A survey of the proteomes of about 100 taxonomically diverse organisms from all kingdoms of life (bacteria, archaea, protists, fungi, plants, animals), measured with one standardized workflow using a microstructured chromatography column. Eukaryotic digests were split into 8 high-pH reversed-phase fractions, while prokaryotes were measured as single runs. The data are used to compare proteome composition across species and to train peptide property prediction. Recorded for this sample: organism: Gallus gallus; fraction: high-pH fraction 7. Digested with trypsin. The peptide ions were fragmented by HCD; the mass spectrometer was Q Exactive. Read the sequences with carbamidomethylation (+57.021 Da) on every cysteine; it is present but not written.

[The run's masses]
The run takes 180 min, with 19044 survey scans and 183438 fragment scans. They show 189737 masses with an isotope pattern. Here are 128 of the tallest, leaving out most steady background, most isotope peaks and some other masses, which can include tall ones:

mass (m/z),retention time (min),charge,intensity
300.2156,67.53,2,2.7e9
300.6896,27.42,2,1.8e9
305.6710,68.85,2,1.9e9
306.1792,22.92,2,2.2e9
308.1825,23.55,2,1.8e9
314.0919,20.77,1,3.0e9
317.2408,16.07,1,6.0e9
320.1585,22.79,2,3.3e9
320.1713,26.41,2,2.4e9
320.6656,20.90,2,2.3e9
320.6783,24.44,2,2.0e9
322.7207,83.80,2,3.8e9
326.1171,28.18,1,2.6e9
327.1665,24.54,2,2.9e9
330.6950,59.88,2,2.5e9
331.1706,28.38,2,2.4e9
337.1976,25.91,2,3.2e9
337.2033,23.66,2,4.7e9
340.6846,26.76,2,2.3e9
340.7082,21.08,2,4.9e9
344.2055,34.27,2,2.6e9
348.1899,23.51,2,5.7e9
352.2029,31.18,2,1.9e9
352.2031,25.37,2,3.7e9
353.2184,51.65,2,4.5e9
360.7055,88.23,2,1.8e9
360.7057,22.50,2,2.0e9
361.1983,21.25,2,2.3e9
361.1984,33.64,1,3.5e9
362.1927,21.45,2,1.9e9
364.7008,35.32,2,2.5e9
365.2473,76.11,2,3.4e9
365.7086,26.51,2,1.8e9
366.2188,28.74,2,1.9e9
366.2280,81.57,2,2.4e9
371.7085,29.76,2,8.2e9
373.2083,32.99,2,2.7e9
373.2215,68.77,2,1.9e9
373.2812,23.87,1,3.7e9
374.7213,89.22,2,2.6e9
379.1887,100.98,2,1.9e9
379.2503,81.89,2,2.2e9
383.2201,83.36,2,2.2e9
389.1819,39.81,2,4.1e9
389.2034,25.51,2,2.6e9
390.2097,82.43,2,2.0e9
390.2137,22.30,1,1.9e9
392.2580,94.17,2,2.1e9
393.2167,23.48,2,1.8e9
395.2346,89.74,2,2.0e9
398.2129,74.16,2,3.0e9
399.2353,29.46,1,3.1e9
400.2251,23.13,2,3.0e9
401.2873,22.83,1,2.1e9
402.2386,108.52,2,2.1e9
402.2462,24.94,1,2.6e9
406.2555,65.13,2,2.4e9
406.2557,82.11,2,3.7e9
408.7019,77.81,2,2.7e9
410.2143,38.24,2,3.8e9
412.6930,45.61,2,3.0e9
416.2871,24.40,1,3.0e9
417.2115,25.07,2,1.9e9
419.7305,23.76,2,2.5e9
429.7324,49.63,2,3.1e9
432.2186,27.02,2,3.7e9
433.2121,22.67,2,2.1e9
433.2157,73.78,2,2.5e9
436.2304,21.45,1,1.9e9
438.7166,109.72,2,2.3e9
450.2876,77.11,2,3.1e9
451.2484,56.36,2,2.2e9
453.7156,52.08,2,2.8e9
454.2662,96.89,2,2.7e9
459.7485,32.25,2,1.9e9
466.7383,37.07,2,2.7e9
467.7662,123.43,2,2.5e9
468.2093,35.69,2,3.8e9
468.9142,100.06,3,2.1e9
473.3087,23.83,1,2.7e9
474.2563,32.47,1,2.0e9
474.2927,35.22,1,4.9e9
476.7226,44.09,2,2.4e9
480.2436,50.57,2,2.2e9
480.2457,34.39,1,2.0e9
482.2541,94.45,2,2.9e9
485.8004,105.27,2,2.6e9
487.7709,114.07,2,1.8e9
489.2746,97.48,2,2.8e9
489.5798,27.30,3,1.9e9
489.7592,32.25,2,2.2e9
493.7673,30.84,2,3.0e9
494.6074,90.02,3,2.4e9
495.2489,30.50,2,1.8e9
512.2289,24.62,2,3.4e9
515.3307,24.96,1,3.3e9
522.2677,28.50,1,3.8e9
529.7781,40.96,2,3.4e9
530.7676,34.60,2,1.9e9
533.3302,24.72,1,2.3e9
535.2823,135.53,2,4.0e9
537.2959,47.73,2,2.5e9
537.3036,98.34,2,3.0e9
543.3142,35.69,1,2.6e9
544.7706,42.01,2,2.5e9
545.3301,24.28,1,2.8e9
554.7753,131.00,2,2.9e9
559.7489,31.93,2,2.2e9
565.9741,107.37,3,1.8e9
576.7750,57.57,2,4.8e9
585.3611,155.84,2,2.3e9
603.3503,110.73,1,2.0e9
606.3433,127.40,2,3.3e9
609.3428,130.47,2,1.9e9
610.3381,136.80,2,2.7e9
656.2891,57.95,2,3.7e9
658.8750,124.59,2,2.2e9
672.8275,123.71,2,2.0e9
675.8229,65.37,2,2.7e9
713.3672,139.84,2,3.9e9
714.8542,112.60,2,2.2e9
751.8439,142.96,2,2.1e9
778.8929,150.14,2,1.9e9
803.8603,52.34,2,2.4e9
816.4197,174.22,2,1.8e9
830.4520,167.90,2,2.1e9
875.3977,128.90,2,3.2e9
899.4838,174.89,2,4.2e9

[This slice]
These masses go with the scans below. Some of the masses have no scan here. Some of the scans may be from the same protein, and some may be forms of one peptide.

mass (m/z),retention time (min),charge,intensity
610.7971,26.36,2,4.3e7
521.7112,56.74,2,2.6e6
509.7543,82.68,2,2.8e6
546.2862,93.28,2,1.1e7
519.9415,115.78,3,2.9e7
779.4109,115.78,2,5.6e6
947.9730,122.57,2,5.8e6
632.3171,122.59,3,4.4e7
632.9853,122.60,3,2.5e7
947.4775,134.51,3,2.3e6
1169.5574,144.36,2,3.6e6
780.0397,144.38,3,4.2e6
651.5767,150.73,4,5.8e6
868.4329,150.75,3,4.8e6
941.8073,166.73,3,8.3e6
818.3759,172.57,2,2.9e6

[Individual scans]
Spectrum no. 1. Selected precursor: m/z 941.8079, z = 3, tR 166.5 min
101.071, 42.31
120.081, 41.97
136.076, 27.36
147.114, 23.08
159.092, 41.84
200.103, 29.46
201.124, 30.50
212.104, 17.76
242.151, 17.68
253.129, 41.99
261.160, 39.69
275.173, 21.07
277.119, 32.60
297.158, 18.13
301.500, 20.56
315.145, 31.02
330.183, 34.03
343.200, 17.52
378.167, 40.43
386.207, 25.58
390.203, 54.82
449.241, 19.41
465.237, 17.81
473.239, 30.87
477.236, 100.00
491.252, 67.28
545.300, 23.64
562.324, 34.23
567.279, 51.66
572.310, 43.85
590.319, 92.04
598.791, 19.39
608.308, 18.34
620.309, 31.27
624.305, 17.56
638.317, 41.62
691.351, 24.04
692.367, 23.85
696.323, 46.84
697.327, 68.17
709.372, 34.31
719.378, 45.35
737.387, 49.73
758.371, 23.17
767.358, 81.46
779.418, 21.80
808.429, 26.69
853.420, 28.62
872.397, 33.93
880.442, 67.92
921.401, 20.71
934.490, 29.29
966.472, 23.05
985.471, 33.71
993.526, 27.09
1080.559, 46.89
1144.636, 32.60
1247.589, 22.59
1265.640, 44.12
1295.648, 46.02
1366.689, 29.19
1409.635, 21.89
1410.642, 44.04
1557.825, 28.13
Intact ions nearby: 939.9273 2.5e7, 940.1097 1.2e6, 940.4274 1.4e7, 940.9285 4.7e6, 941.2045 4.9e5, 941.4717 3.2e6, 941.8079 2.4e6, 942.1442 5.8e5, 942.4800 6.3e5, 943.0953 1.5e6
First choice: WQEATQQIQTLQASQSLLAEYEQK isolated at M+2
Assignment confidence: 0.98
Fragment assignments:
ion	m/z
int. LAEY	477.236
y(6)	767.358
y(5) M+1	697.327
y(7)	880.442
y(4)	567.279
y(9)	1080.559
y(5)	696.323
y(11)	1295.648
imm. Q	101.071
imm. W	159.092
b(7)	872.397
b(8)	985.471
b(2)	315.145
y(12)	1366.689
imm. Y	136.076
y(8)	993.526
y(3)-18	386.207
y(1)	147.114
y(2)	275.173
int. IQT	343.200

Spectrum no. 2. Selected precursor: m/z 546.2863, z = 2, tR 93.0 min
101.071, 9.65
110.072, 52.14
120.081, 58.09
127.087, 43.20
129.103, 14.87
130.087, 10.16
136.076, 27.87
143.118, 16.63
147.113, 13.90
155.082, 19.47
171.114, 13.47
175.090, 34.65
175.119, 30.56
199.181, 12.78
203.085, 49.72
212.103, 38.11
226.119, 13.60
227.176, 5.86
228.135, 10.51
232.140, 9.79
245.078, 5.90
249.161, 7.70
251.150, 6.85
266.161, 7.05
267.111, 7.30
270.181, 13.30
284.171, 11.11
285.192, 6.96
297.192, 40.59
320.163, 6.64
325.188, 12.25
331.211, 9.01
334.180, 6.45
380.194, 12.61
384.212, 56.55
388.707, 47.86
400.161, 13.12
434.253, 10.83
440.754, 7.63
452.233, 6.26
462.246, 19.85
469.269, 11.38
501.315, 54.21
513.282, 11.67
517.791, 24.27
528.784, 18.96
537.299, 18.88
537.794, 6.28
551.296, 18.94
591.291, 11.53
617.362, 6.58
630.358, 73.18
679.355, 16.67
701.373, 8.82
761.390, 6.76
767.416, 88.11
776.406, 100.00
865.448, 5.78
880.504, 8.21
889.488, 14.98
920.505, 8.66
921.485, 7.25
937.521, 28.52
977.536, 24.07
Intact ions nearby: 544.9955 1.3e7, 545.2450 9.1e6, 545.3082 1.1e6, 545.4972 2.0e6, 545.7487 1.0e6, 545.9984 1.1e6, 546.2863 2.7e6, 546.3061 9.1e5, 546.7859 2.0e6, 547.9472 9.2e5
First choice: AMLPQVNYR
Assignment confidence: 0.90
Fragment assignments:
ion	m/z
y(6)	776.406
b(2)	203.085
y(6)(2+)	388.707
a(2)	175.090
y(1)	175.119
imm. Y	136.076
y(4)	551.296
y(5)	679.355
y(7)	889.488
y(6)-17(2+)	380.194
int. PQV	325.188
imm. Q	101.071
y(3)	452.233

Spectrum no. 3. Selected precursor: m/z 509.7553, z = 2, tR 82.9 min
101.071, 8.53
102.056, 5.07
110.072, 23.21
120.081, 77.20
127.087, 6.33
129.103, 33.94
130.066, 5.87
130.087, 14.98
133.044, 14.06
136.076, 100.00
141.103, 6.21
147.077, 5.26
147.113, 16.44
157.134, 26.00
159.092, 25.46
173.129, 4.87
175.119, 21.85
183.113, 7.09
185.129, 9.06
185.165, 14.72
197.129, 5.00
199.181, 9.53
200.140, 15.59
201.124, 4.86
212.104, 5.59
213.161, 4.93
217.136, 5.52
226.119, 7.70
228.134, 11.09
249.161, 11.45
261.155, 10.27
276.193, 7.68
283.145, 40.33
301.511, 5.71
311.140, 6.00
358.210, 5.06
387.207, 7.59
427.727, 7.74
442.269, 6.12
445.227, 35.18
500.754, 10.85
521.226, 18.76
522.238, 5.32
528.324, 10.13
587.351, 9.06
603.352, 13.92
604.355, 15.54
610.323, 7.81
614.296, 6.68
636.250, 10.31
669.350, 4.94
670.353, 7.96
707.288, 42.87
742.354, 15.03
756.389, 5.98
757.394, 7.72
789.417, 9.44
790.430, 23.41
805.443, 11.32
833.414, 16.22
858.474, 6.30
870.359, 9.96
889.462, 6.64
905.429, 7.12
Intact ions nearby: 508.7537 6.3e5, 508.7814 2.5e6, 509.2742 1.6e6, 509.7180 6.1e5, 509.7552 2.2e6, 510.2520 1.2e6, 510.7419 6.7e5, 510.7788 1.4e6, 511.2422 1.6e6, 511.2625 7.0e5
First choice: unknown

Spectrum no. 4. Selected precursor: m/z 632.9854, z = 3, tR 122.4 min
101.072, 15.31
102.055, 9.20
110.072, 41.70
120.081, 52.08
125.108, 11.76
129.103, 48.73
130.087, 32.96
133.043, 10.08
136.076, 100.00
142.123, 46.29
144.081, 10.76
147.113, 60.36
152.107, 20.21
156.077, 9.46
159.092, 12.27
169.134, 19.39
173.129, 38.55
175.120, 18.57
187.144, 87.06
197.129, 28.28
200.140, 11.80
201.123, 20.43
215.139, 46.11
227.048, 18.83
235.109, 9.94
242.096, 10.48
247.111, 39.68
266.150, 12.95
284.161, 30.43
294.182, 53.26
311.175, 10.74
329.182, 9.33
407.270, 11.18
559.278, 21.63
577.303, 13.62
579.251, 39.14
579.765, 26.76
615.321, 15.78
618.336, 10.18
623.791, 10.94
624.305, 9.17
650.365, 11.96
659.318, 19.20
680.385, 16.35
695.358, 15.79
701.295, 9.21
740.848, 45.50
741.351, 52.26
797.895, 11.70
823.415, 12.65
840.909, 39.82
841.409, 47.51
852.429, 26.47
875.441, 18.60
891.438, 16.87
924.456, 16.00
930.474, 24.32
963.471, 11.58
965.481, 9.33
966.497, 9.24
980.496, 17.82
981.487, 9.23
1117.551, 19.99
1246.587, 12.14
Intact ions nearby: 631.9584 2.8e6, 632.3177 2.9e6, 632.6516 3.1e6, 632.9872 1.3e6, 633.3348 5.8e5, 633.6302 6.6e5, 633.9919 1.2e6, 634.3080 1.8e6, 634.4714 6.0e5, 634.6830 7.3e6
First choice: LTSIYAEHQGDCLLFK isolated at M+2
Assignment confidence: 0.99
Fragment assignments:
ion	m/z
imm. Y	136.076
a(2)	187.144
y(1)	147.113
y(2)	294.182
y(12)(2+) M+1	741.351
imm. F	120.081
y(1)-18	129.103
y(14)(2+) M+1	841.409
b(2)	215.139
y(12)(2+)	740.848
imm. H	110.072
y(14)(2+)	840.909
int. SI-28	173.129
y(1)-17	130.087
b(3)-18	284.161
b(2)-18	197.129
y(7)	852.429
y(9)(2+)	559.278
int. SI	201.123
y(9)	1117.551
y(11)(2+)	659.318
y(8)	980.496
y(15)(2+)	891.438
y(5)	680.385
imm. Q	101.072
y(10)	1246.587
y(8)-17	963.471
y(3)	407.270
y(10)(2+)	623.791
imm. C(cam)	133.043
int. YA	235.109
imm. E	102.055

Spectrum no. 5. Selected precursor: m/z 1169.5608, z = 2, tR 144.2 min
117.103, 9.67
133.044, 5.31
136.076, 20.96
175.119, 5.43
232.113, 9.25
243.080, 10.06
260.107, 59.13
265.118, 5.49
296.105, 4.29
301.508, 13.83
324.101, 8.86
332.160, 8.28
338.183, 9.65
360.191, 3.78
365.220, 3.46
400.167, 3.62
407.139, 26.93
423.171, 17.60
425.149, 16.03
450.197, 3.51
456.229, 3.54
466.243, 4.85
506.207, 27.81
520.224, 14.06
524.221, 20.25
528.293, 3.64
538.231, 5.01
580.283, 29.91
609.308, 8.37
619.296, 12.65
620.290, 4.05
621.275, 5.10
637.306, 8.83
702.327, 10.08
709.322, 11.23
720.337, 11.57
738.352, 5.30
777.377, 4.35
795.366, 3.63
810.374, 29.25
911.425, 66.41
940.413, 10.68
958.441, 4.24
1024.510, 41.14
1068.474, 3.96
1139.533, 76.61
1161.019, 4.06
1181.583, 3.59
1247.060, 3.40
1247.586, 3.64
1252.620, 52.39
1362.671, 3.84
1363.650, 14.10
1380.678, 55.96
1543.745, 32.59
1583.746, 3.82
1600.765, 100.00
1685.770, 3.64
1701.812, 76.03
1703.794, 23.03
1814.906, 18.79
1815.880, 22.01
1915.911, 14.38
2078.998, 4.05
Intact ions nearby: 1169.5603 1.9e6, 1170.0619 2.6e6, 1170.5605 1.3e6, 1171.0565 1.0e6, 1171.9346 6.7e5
First choice: VCYTLTGYQIDITTENQYR
Assignment confidence: 0.90
Fragment assignments:
ion	m/z
y(13)	1600.765
y(9)	1139.533
y(14)	1701.812
y(7)	911.425
b(2)	260.107
y(11)	1380.678
y(10)	1252.620
y(8)	1024.510
y(12)	1543.745
y(4)	580.283
y(6)	810.374
b(4)-18	506.207
int. CYT-18	407.139
imm. Y	136.076
b(4)	524.221
y(15)	1814.906
b(3)	423.171
int. CYT	425.149
y(11)-17	1363.650
b(5)-18	619.296
b(6)-18	720.337
y(5)	709.322
b(8)-18	940.413
y(2)	338.183
a(2)	232.113
int. CY	324.101
b(5)	637.306
a(5)	609.308
int. YT	265.118
y(1)	175.119
imm. C(cam)	133.044
b(6)	738.352
int. CYTL	538.231
y(3)	466.243
int. CY-28	296.105
b(8)	958.441
y(17)	2078.998
b(9)-18	1068.474
y(11)-18	1362.671
y(13)-17	1583.746
b(7)	795.366
b(10)-18	1181.583
int. TGYQ	450.197

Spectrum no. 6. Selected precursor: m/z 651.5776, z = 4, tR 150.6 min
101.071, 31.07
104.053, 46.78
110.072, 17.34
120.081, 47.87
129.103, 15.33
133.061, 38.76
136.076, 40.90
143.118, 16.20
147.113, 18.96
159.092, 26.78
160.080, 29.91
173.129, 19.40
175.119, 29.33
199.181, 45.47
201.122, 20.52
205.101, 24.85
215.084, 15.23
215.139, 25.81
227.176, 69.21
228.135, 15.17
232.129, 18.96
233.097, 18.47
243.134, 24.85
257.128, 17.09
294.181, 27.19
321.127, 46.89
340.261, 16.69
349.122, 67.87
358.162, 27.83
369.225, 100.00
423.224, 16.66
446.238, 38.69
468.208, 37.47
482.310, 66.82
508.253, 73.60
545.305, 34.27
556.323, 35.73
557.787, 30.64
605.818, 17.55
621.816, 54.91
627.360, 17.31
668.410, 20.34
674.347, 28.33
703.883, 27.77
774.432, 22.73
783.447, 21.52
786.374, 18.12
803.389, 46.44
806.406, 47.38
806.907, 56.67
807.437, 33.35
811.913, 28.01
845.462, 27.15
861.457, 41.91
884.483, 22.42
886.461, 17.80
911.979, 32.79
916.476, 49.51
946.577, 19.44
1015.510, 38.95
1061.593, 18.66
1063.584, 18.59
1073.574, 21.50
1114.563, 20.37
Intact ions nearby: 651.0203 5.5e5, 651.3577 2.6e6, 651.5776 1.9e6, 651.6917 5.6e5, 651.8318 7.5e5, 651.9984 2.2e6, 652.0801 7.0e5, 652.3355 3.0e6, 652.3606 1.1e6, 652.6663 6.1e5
First choice: LHAHNAELEVQMSQVLEEVGNQK
Assignment confidence: 0.90
Fragment assignments:
ion	m/z
b(9)(2+)	508.253
b(11)(2+)	621.816
y(8)	916.476
imm. M	104.053
y(7)	803.389
b(9)	1015.510
y(4)	446.238
y(5)	545.305
imm. Q	101.071
b(10)(2+)	557.787
y(6)	674.347
int. EEV	358.162
b(10)	1114.563
y(1)	147.113
y(7)-17	786.374
b(8)	886.461
imm. H	110.072
y(1)-18	129.103
Looks chimeric with: IILPPSGEPYTDSVLPPR, charge 3, m/z 651.02; its peaks: y(1) 175.119, b(2) 227.176, b(3) 340.261, y(3) 369.225, y(4) 482.310, y(6) 668.410, y(8) 884.483

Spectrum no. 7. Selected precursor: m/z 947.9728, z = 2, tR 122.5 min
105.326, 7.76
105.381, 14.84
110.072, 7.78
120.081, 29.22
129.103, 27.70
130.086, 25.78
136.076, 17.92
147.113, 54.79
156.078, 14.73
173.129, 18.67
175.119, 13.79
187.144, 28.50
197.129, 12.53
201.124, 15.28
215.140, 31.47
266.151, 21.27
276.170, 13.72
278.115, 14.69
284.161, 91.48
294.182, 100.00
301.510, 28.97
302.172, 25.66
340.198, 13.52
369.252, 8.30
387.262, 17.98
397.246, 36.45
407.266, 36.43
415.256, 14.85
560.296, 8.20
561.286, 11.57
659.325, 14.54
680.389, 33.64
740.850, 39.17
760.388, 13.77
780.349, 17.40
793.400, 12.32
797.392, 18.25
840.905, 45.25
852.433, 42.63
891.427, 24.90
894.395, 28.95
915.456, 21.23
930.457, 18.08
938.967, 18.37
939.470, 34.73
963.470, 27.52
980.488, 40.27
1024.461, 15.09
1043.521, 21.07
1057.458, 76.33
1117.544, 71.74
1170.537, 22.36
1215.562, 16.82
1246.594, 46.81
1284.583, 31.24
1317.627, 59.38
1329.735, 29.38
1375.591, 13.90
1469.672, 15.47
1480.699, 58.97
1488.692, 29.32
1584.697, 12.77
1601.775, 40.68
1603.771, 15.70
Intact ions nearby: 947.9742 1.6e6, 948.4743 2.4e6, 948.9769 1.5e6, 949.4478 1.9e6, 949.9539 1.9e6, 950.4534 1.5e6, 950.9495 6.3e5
First choice: LTSIYAEHQGDCLLFK
Assignment confidence: 0.99
Fragment assignments:
ion	m/z
y(2)	294.182
b(3)-18	284.161
y(9)	1117.544
y(11)	1317.627
y(12)	1480.699
y(1)	147.113
y(10)	1246.594
y(14)(2+)	840.905
y(7)	852.433
b(14)	1601.775
y(8)	980.488
y(12)(2+)	740.850
b(4)-18	397.246
y(3)	407.266
parent-17(2+)	939.470
y(5)	680.389
b(2)	215.140
b(13)	1488.692
imm. F	120.081
a(2)	187.144
y(1)-18	129.103
y(8)-17	963.470
y(1)-17	130.086
b(3)	302.172
y(15)(2+)	891.427
b(8)	915.456
b(9)	1043.521
int. SI-28	173.129
parent-18(2+)	938.967
y(13)(2+)	797.392
a(4)	387.262
imm. Y	136.076
b(11)	1215.562
int. SI	201.124
b(4)	415.256
y(11)(2+)	659.325
b(12)	1375.591
b(7)-18	760.388
y(2)-18	276.170
b(2)-18	197.129
imm. H	110.072

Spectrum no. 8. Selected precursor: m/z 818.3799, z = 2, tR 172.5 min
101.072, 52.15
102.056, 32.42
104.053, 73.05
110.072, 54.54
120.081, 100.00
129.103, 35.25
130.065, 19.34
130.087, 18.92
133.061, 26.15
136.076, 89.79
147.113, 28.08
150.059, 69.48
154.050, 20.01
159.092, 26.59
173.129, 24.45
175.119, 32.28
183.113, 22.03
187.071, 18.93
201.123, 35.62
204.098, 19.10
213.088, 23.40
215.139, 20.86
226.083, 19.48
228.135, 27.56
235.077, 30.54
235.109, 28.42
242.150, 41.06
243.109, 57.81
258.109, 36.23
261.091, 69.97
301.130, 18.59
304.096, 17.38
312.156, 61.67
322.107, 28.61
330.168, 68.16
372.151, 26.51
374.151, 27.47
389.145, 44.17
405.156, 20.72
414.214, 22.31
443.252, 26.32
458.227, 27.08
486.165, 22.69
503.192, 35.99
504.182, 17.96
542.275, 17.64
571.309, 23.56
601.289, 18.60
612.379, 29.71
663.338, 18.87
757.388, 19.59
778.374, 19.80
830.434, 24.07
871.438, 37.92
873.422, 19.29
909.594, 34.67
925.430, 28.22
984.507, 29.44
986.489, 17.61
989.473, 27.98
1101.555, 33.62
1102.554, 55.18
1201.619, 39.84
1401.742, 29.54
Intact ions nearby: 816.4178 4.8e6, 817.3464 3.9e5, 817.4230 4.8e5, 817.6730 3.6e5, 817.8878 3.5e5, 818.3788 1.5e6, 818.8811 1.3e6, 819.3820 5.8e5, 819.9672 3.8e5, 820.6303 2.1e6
First choice: ISELQWNIMNQEM
Assignment confidence: 0.99
Fragment assignments:
ion	m/z
imm. M	104.053
y(2)-18	261.091
y(1)	150.059
b(3)	330.168
b(3)-18	312.156
imm. Q	101.072
y(3)-18	389.145
b(7)	871.438
y(4)-18	503.192
b(2)	201.123
imm. E	102.056
b(8)	984.507
int. MNQ	374.151
int. SELQ	458.227
imm. W	159.092
int. NQE	372.151
b(4)	443.252
a(2)	173.129
b(5)	571.309
int. WNI	414.214
b(2)-18	183.113
b(6)	757.388
y(4)-17	504.182
int. LQWN	542.275

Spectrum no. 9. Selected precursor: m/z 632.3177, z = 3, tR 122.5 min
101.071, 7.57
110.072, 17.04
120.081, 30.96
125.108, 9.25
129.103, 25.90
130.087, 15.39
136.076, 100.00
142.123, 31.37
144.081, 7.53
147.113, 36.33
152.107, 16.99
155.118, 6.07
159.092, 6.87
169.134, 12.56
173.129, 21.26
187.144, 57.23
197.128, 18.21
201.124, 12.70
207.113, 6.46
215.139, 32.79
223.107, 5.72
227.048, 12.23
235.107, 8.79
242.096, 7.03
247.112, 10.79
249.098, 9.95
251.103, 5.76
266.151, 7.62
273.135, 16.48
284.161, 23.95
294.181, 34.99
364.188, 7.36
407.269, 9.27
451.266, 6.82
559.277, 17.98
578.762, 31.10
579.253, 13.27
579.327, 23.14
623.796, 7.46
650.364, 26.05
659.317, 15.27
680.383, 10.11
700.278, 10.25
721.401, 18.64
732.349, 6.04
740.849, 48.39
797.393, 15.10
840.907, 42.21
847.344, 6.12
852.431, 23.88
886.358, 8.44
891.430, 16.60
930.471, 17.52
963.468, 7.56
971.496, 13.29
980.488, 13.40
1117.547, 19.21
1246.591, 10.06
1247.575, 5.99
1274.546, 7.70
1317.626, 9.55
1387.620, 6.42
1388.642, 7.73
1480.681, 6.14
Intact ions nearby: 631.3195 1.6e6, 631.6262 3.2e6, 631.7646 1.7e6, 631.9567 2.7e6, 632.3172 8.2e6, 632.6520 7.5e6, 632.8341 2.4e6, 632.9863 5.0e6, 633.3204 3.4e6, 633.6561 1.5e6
Same neutral mass as scan 7, in a different charge state and at about the same time. Recurring here: that scan's y(10), y(11), y(11)(2+), y(12), y(12)(2+), y(13)(2+), y(14)(2+) and y(15)(2+).
First choice: LTSIYAEHQGDCLLFK
Assignment confidence: 0.99
Fragment assignments:
ion	m/z
imm. Y	136.076
a(2)	187.144
y(12)(2+)	740.849
y(14)(2+)	840.907
y(1)	147.113
y(2)	294.181
b(2)	215.139
imm. F	120.081
y(1)-18	129.103
b(3)-18	284.161
y(7)	852.431
int. SI-28	173.129
y(9)	1117.547
b(2)-18	197.128
y(9)(2+)	559.277
imm. H	110.072
y(15)(2+)	891.430
y(1)-17	130.087
y(11)(2+)	659.317
y(13)(2+)	797.393
y(8)	980.488
int. SI	201.124
y(5)	680.383
y(10)	1246.591
y(11)	1317.626
y(3)	407.269
int. YA	235.107
imm. Q	101.071
y(8)-17	963.468
y(10)(2+)	623.796
int. SIY	364.188
int. YA-28	207.113
y(12)	1480.681

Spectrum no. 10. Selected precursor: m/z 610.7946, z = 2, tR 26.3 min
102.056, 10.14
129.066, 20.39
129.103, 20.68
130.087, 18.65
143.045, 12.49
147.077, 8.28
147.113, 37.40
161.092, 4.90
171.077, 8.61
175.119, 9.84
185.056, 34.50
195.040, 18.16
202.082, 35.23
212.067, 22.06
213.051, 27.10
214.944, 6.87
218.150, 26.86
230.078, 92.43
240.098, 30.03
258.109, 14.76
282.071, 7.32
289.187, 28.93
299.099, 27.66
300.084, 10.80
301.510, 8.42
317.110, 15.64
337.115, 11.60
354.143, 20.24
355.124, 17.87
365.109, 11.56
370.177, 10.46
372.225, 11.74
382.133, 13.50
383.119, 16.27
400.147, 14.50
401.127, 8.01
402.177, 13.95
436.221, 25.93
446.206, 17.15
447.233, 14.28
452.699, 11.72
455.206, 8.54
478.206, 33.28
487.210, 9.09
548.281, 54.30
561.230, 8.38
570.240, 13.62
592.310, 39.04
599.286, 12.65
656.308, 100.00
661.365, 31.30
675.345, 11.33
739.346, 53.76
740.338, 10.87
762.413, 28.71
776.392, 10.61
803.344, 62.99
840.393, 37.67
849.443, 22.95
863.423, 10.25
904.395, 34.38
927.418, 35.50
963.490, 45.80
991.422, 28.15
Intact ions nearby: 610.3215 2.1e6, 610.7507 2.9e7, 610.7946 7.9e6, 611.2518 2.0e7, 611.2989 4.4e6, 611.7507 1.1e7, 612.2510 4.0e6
First choice: EQNSTITNSAR
Assignment confidence: 0.99
Fragment assignments:
ion	m/z
y(5)	548.281
y(9)	963.490
y(6)	661.365
b(2)-18	240.098
y(7)	762.413
y(8)	849.443
b(3)-18	354.143
b(3)-17	355.124
b(2)	258.109
y(4)	447.233
a(1)	102.056
y(1)	175.119

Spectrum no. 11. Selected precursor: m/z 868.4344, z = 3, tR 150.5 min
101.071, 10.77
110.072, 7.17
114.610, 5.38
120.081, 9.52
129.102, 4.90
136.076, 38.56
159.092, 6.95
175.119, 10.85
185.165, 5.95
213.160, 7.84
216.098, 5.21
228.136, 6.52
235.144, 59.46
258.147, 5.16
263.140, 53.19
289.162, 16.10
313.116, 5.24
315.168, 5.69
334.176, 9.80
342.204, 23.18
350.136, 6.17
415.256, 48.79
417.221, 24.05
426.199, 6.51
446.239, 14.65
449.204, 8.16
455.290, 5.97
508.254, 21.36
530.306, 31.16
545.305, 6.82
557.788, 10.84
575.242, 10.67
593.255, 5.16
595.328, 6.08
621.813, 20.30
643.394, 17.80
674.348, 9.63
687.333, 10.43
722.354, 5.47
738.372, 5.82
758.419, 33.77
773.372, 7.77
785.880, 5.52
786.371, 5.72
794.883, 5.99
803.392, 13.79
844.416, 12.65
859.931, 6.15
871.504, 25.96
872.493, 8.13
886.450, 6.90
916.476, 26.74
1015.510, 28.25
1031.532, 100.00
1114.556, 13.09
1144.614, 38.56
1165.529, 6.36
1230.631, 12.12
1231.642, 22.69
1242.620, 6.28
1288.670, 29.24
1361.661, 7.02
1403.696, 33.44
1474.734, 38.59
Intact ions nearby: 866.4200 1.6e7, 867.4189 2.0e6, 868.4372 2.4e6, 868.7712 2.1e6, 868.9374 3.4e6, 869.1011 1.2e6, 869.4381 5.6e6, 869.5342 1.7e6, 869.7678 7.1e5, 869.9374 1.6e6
The same neutral mass as scan 6, in a different charge state and at about the same time. Recurring here: that scan's b(10), b(10)(2+), b(11)(2+), y(4), y(5), y(6), y(7) and y(8).
First choice: LHAHNAELEVQMSQVLEEVGNQK
Assignment confidence: 0.99
Fragment assignments:
ion	m/z
b(9)	1015.510
y(8)	916.476
int. LEV	342.204
b(9)(2+)	508.254
b(11)(2+)	621.813
y(4)	446.239
y(7)	803.392
b(10)	1114.556
b(15)(2+)	844.416
y(11)	1230.631
b(10)(2+)	557.788
imm. Q	101.071
b(12)(2+)	687.333
y(6)	674.348
b(7)	773.372
imm. H	110.072
y(12)	1361.661
b(8)	886.450
y(5)	545.305
b(11)	1242.620
b(14)(2+)	794.883
y(7)-17	786.371
int. SQV	315.168
b(14)-18(2+)	785.880
y(2)-17	258.147
y(1)-18	129.102

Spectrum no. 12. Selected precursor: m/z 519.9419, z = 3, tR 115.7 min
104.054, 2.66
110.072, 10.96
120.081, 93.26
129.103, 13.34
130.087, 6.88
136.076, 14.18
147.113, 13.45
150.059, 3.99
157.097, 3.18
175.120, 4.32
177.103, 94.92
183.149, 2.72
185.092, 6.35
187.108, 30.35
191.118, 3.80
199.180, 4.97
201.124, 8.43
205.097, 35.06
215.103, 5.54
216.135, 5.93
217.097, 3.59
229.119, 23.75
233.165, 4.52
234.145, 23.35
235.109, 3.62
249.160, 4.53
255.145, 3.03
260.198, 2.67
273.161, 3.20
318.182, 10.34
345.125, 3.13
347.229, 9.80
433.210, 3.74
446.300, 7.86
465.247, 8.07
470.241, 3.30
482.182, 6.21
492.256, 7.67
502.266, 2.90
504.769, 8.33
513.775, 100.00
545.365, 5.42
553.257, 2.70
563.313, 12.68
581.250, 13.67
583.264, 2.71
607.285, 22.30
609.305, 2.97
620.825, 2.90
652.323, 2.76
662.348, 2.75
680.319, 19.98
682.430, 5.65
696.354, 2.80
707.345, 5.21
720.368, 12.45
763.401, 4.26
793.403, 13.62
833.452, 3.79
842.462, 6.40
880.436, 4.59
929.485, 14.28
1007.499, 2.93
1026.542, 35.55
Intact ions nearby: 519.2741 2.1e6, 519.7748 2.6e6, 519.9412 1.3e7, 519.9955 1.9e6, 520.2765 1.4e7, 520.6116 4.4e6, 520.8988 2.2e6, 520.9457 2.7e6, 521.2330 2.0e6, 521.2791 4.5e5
First choice: GFIDVPSCHVVISK
Assignment confidence: 0.99
Fragment assignments:
ion	m/z
y(9)(2+)	513.775
a(2)	177.103
imm. F	120.081
y(9)	1026.542
b(2)	205.097
int. DV-28	187.108
int. ID	229.119
y(2)	234.145
int. PSCHVV	680.319
y(8)	929.485
int. PSCHV	581.250
y(1)	147.113
y(1)-18	129.103
y(10)(2+)	563.313
imm. H	110.072
b(3)	318.182
y(3)	347.229
int. IS	201.124
y(9)-18(2+)	504.769
y(8)(2+)	465.247
y(4)	446.300
y(1)-17	130.087
y(7)	842.462
int. PS	185.092
int. PSCH	482.182
y(2)-18	216.135
y(6)	682.430
int. DV	215.103
y(5)	545.365
b(4)	433.210
int. PS-28	157.097
int. PSC	345.125
y(11)(2+)	620.825

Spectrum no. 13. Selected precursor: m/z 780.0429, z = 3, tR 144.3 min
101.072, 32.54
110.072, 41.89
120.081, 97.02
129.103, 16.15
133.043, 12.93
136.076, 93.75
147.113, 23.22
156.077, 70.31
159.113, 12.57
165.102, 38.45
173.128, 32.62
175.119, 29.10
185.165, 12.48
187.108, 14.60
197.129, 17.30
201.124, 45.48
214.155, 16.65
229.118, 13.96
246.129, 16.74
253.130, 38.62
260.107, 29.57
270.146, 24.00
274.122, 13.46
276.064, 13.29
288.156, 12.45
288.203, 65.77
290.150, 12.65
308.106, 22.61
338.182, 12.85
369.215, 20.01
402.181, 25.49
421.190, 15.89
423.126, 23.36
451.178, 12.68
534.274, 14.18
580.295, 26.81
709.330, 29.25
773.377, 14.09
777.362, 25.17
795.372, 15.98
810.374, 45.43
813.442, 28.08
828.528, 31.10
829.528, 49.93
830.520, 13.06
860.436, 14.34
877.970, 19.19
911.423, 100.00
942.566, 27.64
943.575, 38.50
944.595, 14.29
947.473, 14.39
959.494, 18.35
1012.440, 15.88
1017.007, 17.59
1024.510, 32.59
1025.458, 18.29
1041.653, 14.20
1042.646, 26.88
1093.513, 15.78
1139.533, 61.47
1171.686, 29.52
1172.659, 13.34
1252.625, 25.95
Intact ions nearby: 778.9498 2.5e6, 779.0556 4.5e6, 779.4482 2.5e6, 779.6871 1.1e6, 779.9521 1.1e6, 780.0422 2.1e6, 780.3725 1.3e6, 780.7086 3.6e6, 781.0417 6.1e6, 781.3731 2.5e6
Same neutral mass as scan 5, at another charge and at about the same time. Recurring here: scan 5's y(1), y(2), y(5), y(6), y(7), y(8), y(9) and y(10).
First choice: VCYTLTGYQIDITTENQYR
Assignment confidence: 0.90
Fragment assignments:
ion	m/z
y(7)	911.423
imm. Y	136.076
y(9)	1139.533
y(6)	810.374
y(8)	1024.510
imm. Q	101.072
b(2)	260.107
y(5)	709.330
y(1)	175.119
y(10)	1252.625
b(7)-18	777.362
b(7)	795.372
imm. C(cam)	133.043
y(2)	338.182

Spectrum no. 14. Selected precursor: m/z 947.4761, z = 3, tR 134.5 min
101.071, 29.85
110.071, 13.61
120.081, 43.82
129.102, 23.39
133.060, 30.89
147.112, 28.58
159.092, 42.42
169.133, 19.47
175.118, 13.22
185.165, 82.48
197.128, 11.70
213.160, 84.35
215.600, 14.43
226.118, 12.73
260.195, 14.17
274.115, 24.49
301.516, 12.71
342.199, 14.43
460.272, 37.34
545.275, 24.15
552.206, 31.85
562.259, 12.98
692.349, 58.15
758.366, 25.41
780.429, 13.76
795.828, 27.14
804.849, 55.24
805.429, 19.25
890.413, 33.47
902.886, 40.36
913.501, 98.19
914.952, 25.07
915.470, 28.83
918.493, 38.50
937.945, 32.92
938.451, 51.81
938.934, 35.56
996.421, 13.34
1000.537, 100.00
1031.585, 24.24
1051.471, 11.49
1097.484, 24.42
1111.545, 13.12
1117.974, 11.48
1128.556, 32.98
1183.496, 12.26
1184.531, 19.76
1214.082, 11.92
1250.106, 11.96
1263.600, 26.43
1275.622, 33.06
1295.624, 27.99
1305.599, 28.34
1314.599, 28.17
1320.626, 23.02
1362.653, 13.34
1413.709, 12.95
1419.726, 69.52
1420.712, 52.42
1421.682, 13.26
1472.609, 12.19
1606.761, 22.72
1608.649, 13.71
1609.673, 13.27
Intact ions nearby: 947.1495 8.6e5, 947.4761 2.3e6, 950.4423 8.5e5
First choice: VLEAGGSVHGN[Deamidated]LEGVGSFQSPQEVAELK isolated at M+1
Assignment confidence: 0.70
Not ruled out: VLEAGGSVHGNLEGVGSFQ[Deamidated]SPQEVAELK isolated at M+1 0.20
Fragment assignments for the leading candidate:
ion	m/z
y(9)	1000.537
y(8)	913.501
b(2)	213.160
a(2)	185.165
y(13)	1419.726
b(15)	1420.712
imm. F	120.081
y(4)	460.272
imm. Q	101.071
y(1)	147.112
y(26)-17(2+)	1305.599
y(1)-18	129.102
b(3)	342.199
y(2)	260.195
imm. H	110.071
y(10)-17	1111.545
y(24)(2+)	1214.082

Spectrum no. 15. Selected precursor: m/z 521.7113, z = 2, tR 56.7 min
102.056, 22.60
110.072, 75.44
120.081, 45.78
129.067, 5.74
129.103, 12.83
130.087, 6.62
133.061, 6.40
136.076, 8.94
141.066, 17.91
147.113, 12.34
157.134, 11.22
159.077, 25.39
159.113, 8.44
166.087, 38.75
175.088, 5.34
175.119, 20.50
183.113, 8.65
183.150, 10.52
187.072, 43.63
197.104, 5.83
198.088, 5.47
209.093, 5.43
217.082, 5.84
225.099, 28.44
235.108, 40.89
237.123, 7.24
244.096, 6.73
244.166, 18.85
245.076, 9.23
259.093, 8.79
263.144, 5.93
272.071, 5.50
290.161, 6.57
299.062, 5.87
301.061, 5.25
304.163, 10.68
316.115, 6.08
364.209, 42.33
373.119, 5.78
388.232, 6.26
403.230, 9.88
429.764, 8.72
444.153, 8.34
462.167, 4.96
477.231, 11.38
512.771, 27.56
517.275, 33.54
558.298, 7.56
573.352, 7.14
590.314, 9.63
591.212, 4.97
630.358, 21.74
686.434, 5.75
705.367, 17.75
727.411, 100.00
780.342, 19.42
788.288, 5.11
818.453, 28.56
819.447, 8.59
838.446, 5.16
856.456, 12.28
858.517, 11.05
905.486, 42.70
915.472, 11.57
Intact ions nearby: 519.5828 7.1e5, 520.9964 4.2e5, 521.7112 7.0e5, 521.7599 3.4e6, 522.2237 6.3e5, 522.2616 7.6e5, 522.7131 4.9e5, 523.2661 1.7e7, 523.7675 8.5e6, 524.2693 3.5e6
First choice: ECTAEQSAF
Assignment confidence: 0.80
Fragment assignments:
ion	m/z
imm. F	120.081
y(1)	166.087
a(1)	102.056
b(4)-18	444.153
y(2)	237.123
b(3)-18	373.119
b(2)-18	272.071
b(7)-18	788.288
b(5)	591.212
b(4)	462.167

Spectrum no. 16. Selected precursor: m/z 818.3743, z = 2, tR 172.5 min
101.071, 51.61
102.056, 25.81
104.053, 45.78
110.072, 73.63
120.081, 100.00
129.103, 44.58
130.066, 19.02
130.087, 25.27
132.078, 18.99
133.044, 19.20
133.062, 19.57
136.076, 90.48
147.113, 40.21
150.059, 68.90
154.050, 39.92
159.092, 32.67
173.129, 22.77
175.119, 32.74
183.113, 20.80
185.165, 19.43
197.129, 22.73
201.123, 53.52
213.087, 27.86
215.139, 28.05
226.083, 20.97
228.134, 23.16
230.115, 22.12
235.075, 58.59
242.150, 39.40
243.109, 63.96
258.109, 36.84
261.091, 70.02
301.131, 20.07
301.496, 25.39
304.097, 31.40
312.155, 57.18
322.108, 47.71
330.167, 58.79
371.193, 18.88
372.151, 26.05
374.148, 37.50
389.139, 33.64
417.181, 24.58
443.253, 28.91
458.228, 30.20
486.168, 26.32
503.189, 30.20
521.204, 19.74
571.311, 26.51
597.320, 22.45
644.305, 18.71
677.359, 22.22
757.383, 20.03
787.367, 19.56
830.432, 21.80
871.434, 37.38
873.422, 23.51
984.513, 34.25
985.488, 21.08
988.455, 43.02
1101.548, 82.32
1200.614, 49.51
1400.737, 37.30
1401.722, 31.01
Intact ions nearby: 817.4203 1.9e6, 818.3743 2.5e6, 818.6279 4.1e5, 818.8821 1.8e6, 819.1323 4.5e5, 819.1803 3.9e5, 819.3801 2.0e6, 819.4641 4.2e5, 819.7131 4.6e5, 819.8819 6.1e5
The same precursor as scan 8 and at about the same time. Shared peaks include that scan's b(2), b(3), b(4), b(5), b(6), b(7), b(8) and y(1).
First choice: ISELQWNIMNQEM
Assignment confidence: 0.90
Fragment assignments:
ion	m/z
y(2)-18	261.091
y(1)	150.059
b(3)	330.167
b(3)-18	312.155
b(2)	201.123
imm. Q	101.071
imm. M	104.053
int. MNQ	374.148
b(7)	871.434
b(8)	984.513
imm. W	159.092
int. SELQ	458.228
y(4)-18	503.189
b(4)	443.253
b(5)	571.311
int. NQE	372.151
imm. E	102.056
a(2)	173.129
b(2)-18	183.113
b(6)	757.383
y(4)	521.204
int. ELQ	371.193

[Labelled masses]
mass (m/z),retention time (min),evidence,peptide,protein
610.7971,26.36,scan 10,EQNSTITNSAR,MAD1L1
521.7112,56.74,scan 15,ECTAEQSAF (uncertain),"MAD1L1, if the peptide is right"
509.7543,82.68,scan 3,unlabelled,-
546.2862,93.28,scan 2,AMLPQVNYR,PLCG1L
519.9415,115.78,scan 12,GFIDVPSCHVVISK,PLCG1L
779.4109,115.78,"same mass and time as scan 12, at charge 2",GFIDVPSCHVVISK,PLCG1L
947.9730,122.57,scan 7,LTSIYAEHQGDCLLFK,MAD1L1
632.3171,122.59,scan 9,LTSIYAEHQGDCLLFK,MAD1L1
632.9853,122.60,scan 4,LTSIYAEHQGDCLLFK isolated at M+2,MAD1L1
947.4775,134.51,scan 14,VLEAGGSVHGN[Deamidated]LEGVGSFQSPQEVAELK isolated at M+1 (uncertain),MAD1L1
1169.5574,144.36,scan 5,VCYTLTGYQIDITTENQYR,MAD1L1
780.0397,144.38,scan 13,VCYTLTGYQIDITTENQYR,MAD1L1
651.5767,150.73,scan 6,LHAHNAELEVQMSQVLEEVGNQK,MAD1L1
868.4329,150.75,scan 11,LHAHNAELEVQMSQVLEEVGNQK,MAD1L1
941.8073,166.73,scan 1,WQEATQQIQTLQASQSLLAEYEQK isolated at M+2,MAD1L1
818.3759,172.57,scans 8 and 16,ISELQWNIMNQEM,MAD1L1

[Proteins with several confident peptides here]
- Scans 1, 4, 5, 6, 7, 8, 9, 10, 11, 13, 14 and 16: 7 peptides of Mitotic spindle assembly checkpoint protein MAD1 (MAD1L1, A0A8V0ZC99). These scans cover residues 189-201, 224-247, 373-383, 468-490, 600-627 and 654-688 of its 740 residues. Scan 15 may belong here too.
- Scans 2 and 12: 2 peptides of 1-phosphatidylinositol 4,5-bisphosphate phosphodiesterase gamma (PLCG1L, A0A3Q2U9P4). These scans cover residues 179-187 and 874-887 of its 1303 residues.